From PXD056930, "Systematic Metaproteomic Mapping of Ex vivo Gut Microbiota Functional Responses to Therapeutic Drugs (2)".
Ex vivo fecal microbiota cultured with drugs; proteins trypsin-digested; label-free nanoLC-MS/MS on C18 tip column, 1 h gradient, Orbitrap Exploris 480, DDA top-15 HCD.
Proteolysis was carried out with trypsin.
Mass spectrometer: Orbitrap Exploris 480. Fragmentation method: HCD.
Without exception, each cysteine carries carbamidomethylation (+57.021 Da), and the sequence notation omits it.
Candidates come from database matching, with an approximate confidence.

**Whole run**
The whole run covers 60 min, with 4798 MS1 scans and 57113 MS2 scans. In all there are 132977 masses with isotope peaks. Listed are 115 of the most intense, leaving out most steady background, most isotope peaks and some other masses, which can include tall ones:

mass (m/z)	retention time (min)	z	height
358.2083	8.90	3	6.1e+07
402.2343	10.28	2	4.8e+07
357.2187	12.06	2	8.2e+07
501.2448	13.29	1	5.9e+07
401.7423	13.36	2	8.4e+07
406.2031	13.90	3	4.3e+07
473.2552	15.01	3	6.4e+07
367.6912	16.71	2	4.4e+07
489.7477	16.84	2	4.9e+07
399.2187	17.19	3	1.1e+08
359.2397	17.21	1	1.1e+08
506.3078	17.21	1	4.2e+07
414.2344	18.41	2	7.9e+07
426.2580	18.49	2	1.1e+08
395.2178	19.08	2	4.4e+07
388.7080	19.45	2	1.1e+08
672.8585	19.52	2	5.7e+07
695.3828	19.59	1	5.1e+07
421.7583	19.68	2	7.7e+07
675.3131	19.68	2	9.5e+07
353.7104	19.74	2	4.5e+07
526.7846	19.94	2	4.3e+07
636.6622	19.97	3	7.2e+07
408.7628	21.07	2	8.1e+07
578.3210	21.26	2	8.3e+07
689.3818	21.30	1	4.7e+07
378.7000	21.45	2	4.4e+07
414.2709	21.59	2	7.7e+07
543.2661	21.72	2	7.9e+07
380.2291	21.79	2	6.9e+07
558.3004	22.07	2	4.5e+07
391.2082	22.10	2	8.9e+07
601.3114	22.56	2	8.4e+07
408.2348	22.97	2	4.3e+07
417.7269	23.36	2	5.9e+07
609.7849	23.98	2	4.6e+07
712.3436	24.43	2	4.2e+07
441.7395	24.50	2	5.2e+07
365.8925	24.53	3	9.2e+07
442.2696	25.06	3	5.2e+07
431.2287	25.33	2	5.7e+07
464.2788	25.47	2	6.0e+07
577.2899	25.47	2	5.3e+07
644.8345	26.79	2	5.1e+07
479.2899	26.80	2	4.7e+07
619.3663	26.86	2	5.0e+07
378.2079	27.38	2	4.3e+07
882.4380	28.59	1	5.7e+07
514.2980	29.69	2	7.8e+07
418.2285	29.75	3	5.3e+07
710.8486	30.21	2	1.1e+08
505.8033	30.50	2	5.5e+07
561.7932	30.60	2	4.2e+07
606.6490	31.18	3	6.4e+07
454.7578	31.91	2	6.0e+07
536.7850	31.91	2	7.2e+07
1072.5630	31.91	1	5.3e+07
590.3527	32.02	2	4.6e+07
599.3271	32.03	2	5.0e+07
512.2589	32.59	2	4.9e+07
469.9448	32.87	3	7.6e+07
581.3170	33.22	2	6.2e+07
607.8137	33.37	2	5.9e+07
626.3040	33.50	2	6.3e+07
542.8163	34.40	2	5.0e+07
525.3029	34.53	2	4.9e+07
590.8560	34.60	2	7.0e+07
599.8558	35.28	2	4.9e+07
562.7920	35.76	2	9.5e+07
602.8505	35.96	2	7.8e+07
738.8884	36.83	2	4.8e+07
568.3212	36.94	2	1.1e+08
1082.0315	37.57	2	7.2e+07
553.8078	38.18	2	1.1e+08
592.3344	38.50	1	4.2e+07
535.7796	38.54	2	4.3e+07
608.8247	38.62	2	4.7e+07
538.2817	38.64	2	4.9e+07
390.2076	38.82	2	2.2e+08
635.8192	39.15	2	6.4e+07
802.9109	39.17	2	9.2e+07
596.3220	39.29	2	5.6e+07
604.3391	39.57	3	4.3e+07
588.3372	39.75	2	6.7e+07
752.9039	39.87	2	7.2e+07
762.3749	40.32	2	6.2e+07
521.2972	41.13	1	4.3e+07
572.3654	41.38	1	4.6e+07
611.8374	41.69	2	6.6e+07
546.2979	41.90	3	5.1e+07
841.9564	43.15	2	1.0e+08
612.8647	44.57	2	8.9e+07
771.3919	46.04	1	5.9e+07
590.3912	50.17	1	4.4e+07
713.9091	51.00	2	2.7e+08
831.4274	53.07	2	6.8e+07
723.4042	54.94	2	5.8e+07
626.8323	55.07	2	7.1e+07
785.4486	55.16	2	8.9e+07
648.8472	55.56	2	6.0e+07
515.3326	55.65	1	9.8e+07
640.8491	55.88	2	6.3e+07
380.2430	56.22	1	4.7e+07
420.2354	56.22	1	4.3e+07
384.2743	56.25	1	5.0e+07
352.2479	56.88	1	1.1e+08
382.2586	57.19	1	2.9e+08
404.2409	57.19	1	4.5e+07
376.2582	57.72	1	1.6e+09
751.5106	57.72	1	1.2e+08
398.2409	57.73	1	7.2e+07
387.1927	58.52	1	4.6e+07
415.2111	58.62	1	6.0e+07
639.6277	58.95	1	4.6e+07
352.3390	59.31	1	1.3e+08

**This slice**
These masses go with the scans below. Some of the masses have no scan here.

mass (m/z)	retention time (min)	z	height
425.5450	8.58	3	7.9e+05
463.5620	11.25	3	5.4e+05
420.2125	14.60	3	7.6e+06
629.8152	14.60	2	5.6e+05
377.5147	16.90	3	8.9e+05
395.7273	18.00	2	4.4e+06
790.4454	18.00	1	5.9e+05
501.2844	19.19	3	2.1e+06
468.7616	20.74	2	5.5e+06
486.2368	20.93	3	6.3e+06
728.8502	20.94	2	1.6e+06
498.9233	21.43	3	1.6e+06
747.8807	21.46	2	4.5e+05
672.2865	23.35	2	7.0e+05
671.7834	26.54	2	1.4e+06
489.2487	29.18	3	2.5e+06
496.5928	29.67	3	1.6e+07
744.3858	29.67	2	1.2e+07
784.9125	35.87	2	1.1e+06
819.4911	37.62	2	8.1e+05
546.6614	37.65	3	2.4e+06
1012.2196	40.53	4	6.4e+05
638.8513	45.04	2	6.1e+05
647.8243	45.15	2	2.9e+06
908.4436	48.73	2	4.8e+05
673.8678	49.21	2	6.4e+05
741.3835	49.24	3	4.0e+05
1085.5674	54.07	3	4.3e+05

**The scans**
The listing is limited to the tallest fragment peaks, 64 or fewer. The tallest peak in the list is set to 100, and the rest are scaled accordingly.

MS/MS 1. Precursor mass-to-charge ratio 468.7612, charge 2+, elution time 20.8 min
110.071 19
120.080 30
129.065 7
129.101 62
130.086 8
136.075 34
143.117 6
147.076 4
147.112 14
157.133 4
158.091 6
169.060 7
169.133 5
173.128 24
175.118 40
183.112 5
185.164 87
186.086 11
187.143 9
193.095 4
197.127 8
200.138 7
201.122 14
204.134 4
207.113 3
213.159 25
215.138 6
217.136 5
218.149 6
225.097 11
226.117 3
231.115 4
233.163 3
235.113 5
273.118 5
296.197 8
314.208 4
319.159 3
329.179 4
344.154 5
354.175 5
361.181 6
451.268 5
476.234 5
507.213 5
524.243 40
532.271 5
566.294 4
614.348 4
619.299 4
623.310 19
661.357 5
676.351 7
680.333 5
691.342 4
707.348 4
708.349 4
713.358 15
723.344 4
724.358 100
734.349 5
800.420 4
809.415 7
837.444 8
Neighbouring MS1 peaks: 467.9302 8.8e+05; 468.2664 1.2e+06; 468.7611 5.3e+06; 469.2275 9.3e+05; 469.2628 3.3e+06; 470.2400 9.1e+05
Best match: VITVYADR (very strong, 99%)
Marked peaks:
imm Y 136.075
y1-NH3 158.091
internal TV-CO 173.128
y1 175.118
internal TV-H2O 183.112
a2 185.164
internal IT-CO 187.143
internal IT-H2O 197.127
internal TV 201.122
b2 213.159
internal IT 215.138
y2-NH3 273.118
b3-H2O 296.197
b3 314.208
y3-NH3 344.154
y3 361.181
y4-NH3 507.213
y4 524.243
y5 623.310
y6 724.358
y7 837.444

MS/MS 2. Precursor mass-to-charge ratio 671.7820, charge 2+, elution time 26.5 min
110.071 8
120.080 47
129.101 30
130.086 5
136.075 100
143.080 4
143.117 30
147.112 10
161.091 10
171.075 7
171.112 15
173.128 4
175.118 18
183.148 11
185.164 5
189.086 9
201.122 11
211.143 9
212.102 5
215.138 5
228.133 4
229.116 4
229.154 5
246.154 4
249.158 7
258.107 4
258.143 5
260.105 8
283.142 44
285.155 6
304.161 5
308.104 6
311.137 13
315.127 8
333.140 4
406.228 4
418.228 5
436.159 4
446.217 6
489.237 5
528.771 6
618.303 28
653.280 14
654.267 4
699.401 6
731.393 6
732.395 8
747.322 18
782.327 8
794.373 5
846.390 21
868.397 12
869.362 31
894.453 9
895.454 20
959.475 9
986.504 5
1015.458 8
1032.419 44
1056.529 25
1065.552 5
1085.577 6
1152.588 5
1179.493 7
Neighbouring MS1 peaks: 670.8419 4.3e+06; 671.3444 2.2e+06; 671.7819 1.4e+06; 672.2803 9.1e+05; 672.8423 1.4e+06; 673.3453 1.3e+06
Best match: YFYSEGYEER (very strong, 99%)
Marked peaks:
imm F 120.080
imm Y 136.075
y1 175.118
a2 283.142
y2 304.161
b2 311.137
y5 653.280
y6 782.327
y7 869.362
y8 1032.419
y9 1179.493
Another precursor seems to contribute: TSSGIYLPDTASK, charge 2, m/z 670.34; its peaks: y1 147.112, b2 189.086, b4 333.140, y4 406.228, y6 618.303, y7 731.393, y8 894.453

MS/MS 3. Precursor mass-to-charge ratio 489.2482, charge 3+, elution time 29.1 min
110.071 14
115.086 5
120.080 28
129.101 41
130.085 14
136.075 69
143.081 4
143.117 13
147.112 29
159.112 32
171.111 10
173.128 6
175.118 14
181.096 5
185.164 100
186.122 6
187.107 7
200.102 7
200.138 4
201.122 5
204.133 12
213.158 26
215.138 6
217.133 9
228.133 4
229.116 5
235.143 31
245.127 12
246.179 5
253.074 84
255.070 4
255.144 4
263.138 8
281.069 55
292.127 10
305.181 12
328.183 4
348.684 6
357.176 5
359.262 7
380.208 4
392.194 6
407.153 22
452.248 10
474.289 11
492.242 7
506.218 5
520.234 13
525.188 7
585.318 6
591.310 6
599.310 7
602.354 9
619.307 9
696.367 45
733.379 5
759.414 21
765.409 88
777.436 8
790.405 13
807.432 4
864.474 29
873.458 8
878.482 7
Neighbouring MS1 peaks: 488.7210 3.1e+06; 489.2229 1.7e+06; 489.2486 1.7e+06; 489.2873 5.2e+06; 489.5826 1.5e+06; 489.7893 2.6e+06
Best match: YVAAGMNPMDLKR (weak, 45%) or none of these (weak, 55%)
Marked peaks:
imm Y 136.075
y1 175.118
y3-NH3^2 200.138
a2 235.143
b2-H2O 245.127
b2 263.138
y6^2 380.208
y6 759.414
y7 873.458

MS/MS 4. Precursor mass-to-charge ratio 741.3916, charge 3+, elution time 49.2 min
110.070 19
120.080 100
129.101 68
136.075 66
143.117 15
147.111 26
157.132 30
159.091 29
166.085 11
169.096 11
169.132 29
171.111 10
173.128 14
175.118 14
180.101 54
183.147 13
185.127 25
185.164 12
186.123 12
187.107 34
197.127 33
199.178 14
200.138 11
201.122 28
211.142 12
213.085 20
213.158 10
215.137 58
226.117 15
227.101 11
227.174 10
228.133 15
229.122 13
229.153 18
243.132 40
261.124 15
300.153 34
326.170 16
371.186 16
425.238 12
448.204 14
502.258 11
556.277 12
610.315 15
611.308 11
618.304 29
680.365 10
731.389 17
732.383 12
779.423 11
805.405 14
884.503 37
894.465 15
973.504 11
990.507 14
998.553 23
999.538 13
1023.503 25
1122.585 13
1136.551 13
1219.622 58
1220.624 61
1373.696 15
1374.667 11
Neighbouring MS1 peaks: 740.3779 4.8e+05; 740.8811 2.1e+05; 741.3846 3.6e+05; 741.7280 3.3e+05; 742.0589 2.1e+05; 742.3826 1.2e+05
Best match: IESGIIHVGDEVEILGLGEDK (strong, 90%)
Marked peaks:
imm H 110.070
y1-H2O 129.101
y1 147.111
a2 215.137
b2 243.132
b8^2 425.238
y4 448.204
b10-H2O^2 502.258
y6 618.304
y7 731.389
y15^2 805.405
y9 973.504
y19^2 990.507
y13 1373.696

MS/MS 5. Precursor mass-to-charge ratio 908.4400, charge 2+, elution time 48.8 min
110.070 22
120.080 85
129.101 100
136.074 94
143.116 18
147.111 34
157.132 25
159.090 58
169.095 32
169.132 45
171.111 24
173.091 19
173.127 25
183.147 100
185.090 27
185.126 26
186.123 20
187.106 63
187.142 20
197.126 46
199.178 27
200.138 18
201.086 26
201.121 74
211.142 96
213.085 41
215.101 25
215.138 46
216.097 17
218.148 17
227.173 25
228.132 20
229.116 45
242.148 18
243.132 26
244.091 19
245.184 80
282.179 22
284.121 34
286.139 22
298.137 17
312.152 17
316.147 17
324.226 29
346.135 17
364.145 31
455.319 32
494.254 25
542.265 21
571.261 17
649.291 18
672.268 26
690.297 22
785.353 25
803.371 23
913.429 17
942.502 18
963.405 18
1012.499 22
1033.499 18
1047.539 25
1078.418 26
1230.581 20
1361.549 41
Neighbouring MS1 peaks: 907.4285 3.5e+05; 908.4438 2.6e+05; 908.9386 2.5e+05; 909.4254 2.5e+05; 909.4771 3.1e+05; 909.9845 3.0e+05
Best match: DVTTGDTLCDPDAPIIL (very strong, 99%)
Marked peaks:
a2 187.106
b2 215.101
y2-H2O 227.173
y2 245.184
b3-H2O 298.137
b3 316.147
y4 455.319
b8 803.371
b9 963.405
b10 1078.418
b13 1361.549

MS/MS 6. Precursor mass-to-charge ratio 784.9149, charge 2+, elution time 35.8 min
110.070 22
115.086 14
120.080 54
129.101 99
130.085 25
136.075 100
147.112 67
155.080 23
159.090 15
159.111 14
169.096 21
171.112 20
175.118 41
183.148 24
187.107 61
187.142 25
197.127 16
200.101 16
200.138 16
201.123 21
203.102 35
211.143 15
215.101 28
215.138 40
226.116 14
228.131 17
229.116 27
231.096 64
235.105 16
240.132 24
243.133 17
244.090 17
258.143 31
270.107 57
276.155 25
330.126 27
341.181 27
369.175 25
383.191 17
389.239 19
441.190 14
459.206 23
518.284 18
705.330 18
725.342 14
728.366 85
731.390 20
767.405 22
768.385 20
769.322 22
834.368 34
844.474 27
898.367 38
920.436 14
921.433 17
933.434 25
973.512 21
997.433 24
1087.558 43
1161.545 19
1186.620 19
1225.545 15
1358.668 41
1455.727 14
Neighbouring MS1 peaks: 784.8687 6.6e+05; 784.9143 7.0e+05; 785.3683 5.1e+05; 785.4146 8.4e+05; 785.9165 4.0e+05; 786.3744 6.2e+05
Best match: IPGE[Methyl]ANELNVELEK (strong, 85%) or none of these (very weak, 15%)
Marked peaks:
y1-H2O 129.101
y1-NH3 130.085
y1 147.112
a2 183.148
b2 211.143
y2-H2O 258.143
y2 276.155
internal PGE[Methyl]A 369.175
y3 389.239
y4 518.284
b7 725.342
y13^2 728.366
y6 731.390
y7 844.474
y8 973.512
y9 1087.558
y12 1358.668
y13 1455.727

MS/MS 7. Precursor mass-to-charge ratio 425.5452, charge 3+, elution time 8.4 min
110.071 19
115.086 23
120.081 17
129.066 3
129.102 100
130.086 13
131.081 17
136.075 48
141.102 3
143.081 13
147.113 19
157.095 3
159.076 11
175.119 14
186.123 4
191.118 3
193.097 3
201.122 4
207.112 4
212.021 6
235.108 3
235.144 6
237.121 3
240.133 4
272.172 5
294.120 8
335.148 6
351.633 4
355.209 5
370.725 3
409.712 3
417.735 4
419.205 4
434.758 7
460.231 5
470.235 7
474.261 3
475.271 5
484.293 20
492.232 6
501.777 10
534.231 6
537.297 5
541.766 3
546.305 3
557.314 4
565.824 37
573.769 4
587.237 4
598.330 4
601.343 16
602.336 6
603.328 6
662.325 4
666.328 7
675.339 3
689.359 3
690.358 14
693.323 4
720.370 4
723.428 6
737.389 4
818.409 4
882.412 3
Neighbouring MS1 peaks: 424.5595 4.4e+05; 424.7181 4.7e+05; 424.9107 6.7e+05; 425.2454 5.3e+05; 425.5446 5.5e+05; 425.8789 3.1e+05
Best match: KYTGYKDM[Oxidation]PR (very strong, 99%)
Marked peaks:
imm Y 136.075
y1 175.119
y2 272.172
y3-CH4SO 355.209
y3 419.205
y8-CH4SO^2 460.231
y4-CH4SO 470.235
y8^2 492.232
y4 534.231
y9-CH4SO^2 541.766
y9^2 573.769
y5-CH4SO 598.330
y5 662.325
y7-CH4SO 818.409
y7 882.412

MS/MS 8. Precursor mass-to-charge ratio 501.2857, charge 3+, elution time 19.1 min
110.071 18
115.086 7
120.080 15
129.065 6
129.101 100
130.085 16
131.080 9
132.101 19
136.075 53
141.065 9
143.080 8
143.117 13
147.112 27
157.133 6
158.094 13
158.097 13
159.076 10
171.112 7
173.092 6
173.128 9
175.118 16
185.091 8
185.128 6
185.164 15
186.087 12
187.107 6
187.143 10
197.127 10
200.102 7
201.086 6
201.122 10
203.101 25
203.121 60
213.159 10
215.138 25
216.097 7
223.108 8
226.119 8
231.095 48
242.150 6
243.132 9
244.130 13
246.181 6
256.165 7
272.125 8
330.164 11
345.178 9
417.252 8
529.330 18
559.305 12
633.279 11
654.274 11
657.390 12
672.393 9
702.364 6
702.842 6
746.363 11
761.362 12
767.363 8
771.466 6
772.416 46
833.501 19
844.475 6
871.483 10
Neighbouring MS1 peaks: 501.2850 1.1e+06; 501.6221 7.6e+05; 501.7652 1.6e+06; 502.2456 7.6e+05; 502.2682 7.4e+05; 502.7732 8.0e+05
Best match: NAAAELVPHKGPAVK (weak, 50%) or none of these (weak, 50%)
Marked peaks:
imm H 110.071
y1-H2O 129.101
y1-NH3 130.085
y1 147.112
a2 158.094
b2 186.087
y2 246.181
y8^2 417.252
y8 833.501

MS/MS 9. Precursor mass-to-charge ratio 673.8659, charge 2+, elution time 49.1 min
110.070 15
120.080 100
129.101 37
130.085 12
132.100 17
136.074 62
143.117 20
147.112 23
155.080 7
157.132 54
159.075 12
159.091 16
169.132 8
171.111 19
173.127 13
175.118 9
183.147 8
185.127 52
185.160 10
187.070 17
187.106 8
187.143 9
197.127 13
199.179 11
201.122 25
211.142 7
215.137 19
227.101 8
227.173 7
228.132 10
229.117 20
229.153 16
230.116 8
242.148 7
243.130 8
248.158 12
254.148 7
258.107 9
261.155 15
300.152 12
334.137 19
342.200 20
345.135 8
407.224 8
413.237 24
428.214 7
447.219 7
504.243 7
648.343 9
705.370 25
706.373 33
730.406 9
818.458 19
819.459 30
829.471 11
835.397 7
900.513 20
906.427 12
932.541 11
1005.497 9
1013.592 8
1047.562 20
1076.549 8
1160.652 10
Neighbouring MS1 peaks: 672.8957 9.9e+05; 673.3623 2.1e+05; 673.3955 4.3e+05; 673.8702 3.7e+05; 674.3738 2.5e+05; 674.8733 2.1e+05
Best match: DAFLAVQELVNK (very strong, 99%)
Marked peaks:
imm F 120.080
y1-H2O 129.101
y1-NH3 130.085
y1 147.112
a2 159.075
b2 187.070
y2 261.155
b3 334.137
internal ELV 342.200
internal AVQE 428.214
b4 447.219
y6 730.406
y7 829.471
y8 900.513
y9 1013.592
y10 1160.652

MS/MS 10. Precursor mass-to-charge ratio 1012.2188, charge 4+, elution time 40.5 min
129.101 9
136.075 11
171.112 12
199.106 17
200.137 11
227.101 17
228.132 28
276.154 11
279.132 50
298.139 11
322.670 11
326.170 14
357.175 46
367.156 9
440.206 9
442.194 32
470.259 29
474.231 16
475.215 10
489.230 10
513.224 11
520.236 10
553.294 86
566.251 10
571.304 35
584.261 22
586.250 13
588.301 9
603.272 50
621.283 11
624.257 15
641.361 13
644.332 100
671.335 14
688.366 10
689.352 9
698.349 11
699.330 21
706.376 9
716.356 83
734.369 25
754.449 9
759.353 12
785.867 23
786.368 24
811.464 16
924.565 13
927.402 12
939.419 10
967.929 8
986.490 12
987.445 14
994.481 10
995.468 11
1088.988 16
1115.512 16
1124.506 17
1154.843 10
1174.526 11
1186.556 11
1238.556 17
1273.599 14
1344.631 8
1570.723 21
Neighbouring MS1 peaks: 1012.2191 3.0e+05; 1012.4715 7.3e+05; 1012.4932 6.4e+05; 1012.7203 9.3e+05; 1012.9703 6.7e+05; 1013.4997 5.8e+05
Best match: TPEGQAPEEIIMDQHEEIEAVEPEASAEQVDPRDEK (strong, 90%)
Marked peaks:
y1-H2O 129.101
a2 171.112
b2 199.106
y2 276.154
internal APE 298.139
y5^2 322.670
internal VEP 326.170
internal EQV 357.175
b4-H2O 367.156
b5 513.224
b6-H2O 566.251
b6 584.261
y5 644.332
y6 759.353
y14^2 785.867
y14^2+i 786.368
b9 939.419
b17^2 967.929
y8 986.490
b19^2 1088.988
y9 1115.512
b20^2 1124.506
y30^3 1154.843
y10 1186.556
b22^2 1238.556
y11 1273.599
y12 1344.631
y14 1570.723

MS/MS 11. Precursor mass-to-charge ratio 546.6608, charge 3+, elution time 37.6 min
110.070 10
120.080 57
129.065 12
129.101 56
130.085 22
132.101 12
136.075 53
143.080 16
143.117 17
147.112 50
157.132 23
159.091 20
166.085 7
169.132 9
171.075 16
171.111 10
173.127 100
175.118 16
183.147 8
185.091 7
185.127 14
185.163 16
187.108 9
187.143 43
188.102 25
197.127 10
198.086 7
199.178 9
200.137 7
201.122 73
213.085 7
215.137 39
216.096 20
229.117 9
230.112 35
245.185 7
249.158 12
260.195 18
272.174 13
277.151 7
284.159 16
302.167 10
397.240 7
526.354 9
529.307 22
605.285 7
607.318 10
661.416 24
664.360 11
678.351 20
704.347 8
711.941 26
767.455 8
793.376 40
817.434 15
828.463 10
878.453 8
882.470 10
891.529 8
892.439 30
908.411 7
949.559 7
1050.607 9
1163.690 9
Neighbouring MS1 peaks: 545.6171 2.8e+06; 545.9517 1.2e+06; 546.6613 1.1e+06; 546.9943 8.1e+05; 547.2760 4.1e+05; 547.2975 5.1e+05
Best match: NTTGNVLRPALQIIK (strong, 90%)
Marked peaks:
y1-H2O 129.101
y1-NH3 130.085
y1 147.112
y3^2 187.143
a2 188.102
b2-H2O 198.086
b2 216.096
y2 260.195
y9^2 526.354
y12^2 661.416
y13^2 711.941

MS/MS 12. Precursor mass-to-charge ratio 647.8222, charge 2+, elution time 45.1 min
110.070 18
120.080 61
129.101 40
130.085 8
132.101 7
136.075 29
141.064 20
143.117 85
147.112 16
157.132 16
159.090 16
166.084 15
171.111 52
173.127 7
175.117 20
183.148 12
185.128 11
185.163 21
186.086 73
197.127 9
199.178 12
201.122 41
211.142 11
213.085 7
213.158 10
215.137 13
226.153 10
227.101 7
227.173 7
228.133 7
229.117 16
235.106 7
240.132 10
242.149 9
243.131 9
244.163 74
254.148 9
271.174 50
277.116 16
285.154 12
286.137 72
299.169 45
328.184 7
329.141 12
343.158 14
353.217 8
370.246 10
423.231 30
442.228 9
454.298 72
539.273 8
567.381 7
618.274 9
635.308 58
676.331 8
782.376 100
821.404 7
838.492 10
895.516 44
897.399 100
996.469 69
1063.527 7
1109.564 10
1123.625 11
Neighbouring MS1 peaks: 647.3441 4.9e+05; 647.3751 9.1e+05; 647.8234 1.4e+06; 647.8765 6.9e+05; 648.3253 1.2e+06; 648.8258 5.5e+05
Best match: GGALVDFPDFTR (very strong, 99%)
Marked peaks:
imm F 120.080
y1 175.117
b3 186.086
internal GAL 242.149
a4 271.174
b4 299.169
internal LVD 328.184
y3 423.231
y5 635.308
y6 782.376
y7 897.399
y8 996.469

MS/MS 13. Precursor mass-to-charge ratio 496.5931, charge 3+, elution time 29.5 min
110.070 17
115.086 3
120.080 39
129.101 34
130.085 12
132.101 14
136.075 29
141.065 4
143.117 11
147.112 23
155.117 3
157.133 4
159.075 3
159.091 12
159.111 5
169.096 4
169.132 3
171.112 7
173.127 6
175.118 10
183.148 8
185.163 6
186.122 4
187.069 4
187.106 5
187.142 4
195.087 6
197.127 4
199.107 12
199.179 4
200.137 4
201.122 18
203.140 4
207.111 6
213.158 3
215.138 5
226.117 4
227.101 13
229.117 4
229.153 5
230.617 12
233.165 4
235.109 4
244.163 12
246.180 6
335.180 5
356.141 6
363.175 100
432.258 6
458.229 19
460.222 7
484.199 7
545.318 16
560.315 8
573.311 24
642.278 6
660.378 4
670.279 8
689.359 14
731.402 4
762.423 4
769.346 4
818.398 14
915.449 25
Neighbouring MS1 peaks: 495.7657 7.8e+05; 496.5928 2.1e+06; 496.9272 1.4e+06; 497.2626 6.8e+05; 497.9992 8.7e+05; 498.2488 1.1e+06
Best match: HGPAPIPEEGAWVK (very strong, 99%)
Marked peaks:
imm H 110.070
y1-H2O 129.101
y1-NH3 130.085
y1 147.112
internal EG-CO 159.075
imm W 159.091
internal PA 169.096
internal EG 187.069
b2 195.087
internal PE-CO 199.107
internal GPA 226.117
internal PE 227.101
y2-NH3 229.153
b5^2 230.617
y2 246.180
a4 335.180
internal PEE 356.141
b4 363.175
y3 432.258
y8^2 458.229
b5 460.222
internal PEEGA 484.199
a6 545.318
y5 560.315
b6 573.311
internal PEEGAW 670.279
y6 689.359
y7 818.398
y8 915.449

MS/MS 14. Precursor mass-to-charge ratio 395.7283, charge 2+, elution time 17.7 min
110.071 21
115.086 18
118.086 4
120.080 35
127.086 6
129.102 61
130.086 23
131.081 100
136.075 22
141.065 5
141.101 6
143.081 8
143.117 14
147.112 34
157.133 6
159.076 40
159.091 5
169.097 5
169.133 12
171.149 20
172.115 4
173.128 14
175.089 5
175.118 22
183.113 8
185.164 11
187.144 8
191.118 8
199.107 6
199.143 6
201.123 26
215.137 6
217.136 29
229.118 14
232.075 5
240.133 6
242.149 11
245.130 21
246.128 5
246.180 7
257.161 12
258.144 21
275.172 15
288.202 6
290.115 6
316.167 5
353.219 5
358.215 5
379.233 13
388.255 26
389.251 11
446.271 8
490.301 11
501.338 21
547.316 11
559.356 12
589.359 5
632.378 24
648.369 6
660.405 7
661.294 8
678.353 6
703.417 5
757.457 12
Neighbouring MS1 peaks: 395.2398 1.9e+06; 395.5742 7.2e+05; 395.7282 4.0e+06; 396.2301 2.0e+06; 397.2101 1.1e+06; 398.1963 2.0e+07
Best match: SAMILQK (very strong, 99%)
Marked peaks:
y1-H2O 129.102
y1-NH3 130.086
a2 131.081
b2-H2O 141.065
y1 147.112
b2 159.076
y2-H2O 257.161
y2-NH3 258.144
y2 275.172
b3 290.115
internal AMI 316.167
internal MIL 358.215
y3 388.255
y4 501.338
y5 632.378
y6 703.417

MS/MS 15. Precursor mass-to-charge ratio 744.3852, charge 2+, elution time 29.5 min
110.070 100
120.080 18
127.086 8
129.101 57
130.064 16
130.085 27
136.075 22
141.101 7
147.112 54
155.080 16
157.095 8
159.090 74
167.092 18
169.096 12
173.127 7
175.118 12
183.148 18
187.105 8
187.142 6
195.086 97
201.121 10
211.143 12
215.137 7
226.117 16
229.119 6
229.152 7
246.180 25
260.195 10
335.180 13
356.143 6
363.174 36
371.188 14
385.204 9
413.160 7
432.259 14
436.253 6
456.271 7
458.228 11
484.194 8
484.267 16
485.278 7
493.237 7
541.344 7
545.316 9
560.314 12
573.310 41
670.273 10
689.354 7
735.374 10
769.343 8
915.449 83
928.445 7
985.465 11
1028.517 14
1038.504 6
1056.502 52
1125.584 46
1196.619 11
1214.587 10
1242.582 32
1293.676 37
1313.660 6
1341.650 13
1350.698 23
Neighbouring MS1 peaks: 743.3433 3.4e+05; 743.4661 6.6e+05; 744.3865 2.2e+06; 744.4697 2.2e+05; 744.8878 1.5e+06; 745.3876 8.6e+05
The same neutral mass as scan 13, in a different charge state and at about the same time. Shared peaks include scan 13's b6, y1, y2, y3, y5, y6, y8 and y8^2.
Best match: HGPAPIPEEGAWVK (very strong, 99%)
Marked peaks:
imm H 110.070
internal GP-CO 127.086
y1-H2O 129.101
y1-NH3 130.085
internal PA-CO 141.101
y1 147.112
internal GP 155.080
imm W 159.090
a2 167.092
internal PA 169.096
internal PI-CO 183.148
b2 195.086
internal PI 211.143
internal GPA 226.117
y2-NH3 229.152
y2 246.180
a4 335.180
internal PEE 356.143
b4 363.174
internal PEEG 413.160
y3 432.259
y8^2 458.228
b10^2 493.237
a6 545.316
y5 560.314
b6 573.310
internal PEEGAW 670.273
y6 689.354
precursor-H2O^2 735.374
y8 915.449
b9 928.445
b10 985.465
b11 1056.502
y10 1125.584
y11 1196.619
a12 1214.587
b12 1242.582
y12 1293.676
a13 1313.660
b13 1341.650
y13 1350.698

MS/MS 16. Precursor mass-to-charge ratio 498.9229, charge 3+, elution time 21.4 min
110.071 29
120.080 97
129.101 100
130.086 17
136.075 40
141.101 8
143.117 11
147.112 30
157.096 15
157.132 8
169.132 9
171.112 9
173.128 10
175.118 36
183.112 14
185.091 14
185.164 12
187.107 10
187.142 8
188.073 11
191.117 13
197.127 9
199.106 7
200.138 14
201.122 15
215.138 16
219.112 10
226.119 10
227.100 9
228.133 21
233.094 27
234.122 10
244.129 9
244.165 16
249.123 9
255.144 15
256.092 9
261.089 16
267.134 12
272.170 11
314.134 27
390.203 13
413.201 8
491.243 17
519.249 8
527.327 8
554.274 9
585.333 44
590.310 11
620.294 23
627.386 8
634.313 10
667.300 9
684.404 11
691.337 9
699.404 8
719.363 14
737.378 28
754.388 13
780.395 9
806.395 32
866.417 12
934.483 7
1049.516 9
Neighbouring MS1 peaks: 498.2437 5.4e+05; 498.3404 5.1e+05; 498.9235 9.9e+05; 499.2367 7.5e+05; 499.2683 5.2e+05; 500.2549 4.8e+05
Best match: INFADKSVTENTR (very strong, 99%)
Marked peaks:
imm F 120.080
y1 175.118
a2 200.138
b2 228.133
y3 390.203
y4 519.249
y5 620.294
y11^2 634.313
y12^2 691.337
y6 719.363
y7 806.395
y8 934.483
y9 1049.516

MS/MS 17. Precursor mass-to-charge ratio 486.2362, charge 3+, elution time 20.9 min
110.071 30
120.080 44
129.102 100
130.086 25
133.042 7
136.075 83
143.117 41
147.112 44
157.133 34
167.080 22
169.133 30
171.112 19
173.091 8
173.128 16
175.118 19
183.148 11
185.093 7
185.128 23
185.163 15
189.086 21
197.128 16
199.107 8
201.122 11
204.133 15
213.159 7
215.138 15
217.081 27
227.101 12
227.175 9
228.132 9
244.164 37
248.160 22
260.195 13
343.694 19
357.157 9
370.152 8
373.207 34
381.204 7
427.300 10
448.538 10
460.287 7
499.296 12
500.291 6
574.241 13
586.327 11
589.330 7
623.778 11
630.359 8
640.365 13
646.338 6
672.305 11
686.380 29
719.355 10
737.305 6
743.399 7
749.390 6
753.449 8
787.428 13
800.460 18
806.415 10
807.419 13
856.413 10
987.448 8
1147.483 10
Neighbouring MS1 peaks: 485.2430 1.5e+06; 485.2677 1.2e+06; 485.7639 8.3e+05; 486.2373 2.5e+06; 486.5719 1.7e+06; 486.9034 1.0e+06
Best match: IPVCMHNVEETK (very strong, 99%)
Marked peaks:
imm H 110.071
y1-H2O 129.102
y1-NH3 130.086
imm C(cam) 133.042
y1 147.112
a2 183.148
y2 248.160
y11^3 448.538
y9^2 574.241
y10^2 623.778
y11^2 672.305
y6 719.355
y7 856.413
y8 987.448
y9 1147.483

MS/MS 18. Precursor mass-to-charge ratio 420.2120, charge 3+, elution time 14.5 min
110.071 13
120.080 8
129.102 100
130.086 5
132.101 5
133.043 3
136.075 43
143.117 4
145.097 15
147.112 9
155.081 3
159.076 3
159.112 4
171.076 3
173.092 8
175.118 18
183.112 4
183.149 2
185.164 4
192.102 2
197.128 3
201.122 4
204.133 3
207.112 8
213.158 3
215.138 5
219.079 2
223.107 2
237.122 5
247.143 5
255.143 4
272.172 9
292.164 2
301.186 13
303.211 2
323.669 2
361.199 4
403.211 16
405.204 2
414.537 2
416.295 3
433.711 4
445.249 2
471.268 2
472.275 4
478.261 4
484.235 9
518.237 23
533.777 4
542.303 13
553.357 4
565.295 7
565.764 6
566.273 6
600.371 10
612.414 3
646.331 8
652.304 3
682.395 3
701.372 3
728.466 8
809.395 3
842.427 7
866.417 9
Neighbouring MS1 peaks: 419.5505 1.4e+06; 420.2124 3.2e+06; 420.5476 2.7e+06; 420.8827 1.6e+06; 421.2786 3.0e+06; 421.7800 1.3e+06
Compared with scan 7, this peptide measures about 16.00 Da lighter. The peaks in common include scan 7's y1 and y2. Shifted by that mass, divided by the ion's charge: that scan's y3 to 403.211, y4 to 518.237, y5 to 646.331, y7 to 866.417, y8^2 to 484.235.
Best match: KYTGYKDMPR (very strong, 99%)
Marked peaks:
imm Y 136.075
y1 175.118
y2-NH3 255.143
y2 272.172
b2 292.164
y5^2 323.669
y3 403.211
y6^2 405.204
precursor-NH3^3 414.537
y7^2 433.711
y8^2 484.235
y4 518.237
y9^2 565.764
y5 646.331
y6 809.395
y7 866.417
Another precursor seems to contribute: TAEICEHLKR, charge 3, m/z 419.55; its peaks: b2 173.092, y2 303.211, y3 416.295, y4 553.357, y5 682.395, y6 842.427

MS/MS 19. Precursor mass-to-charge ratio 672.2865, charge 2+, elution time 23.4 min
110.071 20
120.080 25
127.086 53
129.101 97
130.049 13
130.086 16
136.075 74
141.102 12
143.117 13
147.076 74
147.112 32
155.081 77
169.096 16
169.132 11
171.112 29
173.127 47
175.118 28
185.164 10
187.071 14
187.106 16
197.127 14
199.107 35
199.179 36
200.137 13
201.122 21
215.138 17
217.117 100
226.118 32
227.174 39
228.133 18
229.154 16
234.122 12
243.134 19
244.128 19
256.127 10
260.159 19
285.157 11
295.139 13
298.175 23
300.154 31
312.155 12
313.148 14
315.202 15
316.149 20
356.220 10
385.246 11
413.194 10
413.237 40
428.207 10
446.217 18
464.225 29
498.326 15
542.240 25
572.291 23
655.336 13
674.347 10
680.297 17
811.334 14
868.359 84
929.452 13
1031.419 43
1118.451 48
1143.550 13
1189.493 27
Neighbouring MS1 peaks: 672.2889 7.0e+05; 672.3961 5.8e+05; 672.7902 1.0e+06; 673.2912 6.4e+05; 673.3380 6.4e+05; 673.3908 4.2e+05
Best match: GPASYGMTDTMGR (very strong, 99%)
Marked peaks:
a2 127.086
imm Y 136.075
b2 155.081
y1 175.118
b3 226.118
internal PAS 256.127
b4-H2O 295.139
b4 313.148
y4-H2O 446.217
y4 464.225
y6 680.297
y7 811.334
y8 868.359
y9 1031.419
y10 1118.451
y11 1189.493

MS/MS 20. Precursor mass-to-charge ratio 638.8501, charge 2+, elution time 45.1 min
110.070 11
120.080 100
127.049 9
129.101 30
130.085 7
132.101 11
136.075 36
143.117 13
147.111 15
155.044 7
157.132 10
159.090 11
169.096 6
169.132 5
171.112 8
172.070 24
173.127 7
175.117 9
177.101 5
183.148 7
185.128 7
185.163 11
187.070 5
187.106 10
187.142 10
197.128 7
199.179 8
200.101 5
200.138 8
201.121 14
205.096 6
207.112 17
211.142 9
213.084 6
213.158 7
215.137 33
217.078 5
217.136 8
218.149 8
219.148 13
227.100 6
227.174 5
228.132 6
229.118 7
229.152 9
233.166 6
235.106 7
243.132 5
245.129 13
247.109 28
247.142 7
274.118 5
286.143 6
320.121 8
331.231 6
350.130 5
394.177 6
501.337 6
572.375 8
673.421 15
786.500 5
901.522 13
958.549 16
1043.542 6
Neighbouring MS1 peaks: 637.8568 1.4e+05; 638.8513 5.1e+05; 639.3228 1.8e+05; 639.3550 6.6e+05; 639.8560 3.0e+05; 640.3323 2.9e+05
Best match: GNFGDLTAGLLAK (very strong, 99%)
Marked peaks:
imm F 120.080
y1-H2O 129.101
y1-NH3 130.085
y1 147.111
b2-NH3 155.044
b2 172.070
y2-H2O 200.138
y2-NH3 201.121
y2 218.149
internal FGD 320.121
y3 331.231
y5 501.337
y6 572.375
y7 673.421
y8 786.500
y9 901.522
y10 958.549

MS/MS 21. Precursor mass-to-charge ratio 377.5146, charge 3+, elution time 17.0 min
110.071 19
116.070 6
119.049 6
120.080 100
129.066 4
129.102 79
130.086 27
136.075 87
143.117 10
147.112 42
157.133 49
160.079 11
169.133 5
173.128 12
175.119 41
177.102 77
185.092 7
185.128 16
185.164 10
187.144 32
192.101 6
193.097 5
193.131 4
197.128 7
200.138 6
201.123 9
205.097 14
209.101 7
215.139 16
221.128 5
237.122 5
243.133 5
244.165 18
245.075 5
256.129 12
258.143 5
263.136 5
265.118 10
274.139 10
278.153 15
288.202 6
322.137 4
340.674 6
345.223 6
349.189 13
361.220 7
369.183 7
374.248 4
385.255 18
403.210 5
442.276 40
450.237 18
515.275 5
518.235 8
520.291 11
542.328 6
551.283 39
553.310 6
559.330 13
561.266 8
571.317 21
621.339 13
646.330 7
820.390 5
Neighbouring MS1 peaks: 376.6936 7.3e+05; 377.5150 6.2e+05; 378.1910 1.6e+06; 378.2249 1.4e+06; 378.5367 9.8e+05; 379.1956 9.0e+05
Compared with scan 18, the neutral mass is about 128.09 Da lighter. The peaks in common include scan 18's y1, y3, y4 and y5.
Best match: YTGYKDMPR (very strong, 98%)
Marked peaks:
imm Y 136.075
y1 175.119
a2 237.122
b2 265.118
b3 322.137
y3 403.210
y4 518.235
y5 646.330

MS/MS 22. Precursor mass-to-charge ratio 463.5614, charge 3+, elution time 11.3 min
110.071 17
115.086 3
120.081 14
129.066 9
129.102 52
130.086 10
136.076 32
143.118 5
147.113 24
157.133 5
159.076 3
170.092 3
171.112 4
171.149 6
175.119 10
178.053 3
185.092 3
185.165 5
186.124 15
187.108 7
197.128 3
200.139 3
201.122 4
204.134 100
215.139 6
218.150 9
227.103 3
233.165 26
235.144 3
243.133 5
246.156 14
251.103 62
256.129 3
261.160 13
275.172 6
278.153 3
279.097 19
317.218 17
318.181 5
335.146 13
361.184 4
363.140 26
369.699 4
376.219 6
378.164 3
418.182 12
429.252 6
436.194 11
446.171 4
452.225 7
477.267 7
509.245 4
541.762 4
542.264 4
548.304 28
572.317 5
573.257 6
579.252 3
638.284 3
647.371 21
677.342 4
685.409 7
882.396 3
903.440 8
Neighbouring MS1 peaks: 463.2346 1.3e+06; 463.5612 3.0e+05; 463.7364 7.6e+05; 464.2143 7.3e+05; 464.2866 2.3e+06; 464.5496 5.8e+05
Best match: GALENPETKDDAK via the M+1 peak (strong, 90%)
Marked peaks:
b2 129.066
y1-H2O 129.102
y1-NH3 130.086
y1 147.113
y2-H2O 200.139
y2-NH3 201.122
y2 218.150
y8^2 452.225
y9^2 509.245
y6 677.342
y8 903.440

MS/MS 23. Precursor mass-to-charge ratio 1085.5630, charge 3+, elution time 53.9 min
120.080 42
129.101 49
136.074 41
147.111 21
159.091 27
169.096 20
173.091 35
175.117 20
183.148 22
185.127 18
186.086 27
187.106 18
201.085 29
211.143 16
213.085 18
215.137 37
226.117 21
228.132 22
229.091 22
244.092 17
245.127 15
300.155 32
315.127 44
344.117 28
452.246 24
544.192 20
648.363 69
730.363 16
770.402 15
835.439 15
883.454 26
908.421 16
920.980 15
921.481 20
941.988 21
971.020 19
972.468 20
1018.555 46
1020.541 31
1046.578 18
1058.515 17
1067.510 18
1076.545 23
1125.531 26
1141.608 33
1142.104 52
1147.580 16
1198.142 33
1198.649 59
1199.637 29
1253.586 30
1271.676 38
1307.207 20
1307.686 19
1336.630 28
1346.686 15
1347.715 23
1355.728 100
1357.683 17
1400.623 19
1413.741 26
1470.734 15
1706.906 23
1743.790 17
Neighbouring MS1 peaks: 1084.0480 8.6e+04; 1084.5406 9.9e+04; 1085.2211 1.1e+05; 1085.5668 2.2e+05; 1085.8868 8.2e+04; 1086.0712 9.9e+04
Best match: AENNDPAFINEVVRPINAQDGDLLPVSAFK via the M+1 peak (moderate, 80%) or AENNDPAFINEVVRPIN[Deamidated]AQDGDLLPVSAFK (very weak, 5%) or none of these (very weak, 15%)
The extra dalton could be deamidation or an isotope peak.
Marked peaks (best match):
imm F 120.080
y1-H2O 129.101
y1 147.111
a2 173.091
b2 201.085
b3 315.127
internal NND 344.117
y4 452.246
b5 544.192
y6 648.363
y10 1046.578
y21^2 1141.608
y21^2+i 1142.104
y22^2 1198.142
y22^2+i 1198.649
y23^2 1271.676
y25^2 1355.728

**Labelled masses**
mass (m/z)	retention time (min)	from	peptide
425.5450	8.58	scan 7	KYTGYKDM[Oxidation]PR
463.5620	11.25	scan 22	GALENPETKDDAK via the M+1 peak
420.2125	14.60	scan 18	KYTGYKDMPR
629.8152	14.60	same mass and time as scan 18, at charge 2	KYTGYKDMPR
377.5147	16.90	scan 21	YTGYKDMPR
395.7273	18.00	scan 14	SAMILQK
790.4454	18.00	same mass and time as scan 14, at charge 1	SAMILQK
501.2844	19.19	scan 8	NAAAELVPHKGPAVK (uncertain)
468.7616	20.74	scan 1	VITVYADR
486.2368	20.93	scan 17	IPVCMHNVEETK
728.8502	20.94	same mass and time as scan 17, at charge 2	IPVCMHNVEETK
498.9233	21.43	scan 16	INFADKSVTENTR
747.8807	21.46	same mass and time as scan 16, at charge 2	INFADKSVTENTR
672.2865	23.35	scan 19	GPASYGMTDTMGR
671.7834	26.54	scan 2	YFYSEGYEER
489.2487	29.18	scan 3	YVAAGMNPMDLKR (only a guess)
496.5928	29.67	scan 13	HGPAPIPEEGAWVK
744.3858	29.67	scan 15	HGPAPIPEEGAWVK
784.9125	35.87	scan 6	IPGE[Methyl]ANELNVELEK
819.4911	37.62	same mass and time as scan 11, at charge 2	NTTGNVLRPALQIIK
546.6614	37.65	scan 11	NTTGNVLRPALQIIK
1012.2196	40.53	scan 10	TPEGQAPEEIIMDQHEEIEAVEPEASAEQVDPRDEK
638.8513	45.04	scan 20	GNFGDLTAGLLAK
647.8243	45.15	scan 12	GGALVDFPDFTR
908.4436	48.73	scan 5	DVTTGDTLCDPDAPIIL
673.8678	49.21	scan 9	DAFLAVQELVNK
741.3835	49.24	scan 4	IESGIIHVGDEVEILGLGEDK
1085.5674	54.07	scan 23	AENNDPAFINEVVRPINAQDGDLLPVSAFK via the M+1 peak (uncertain)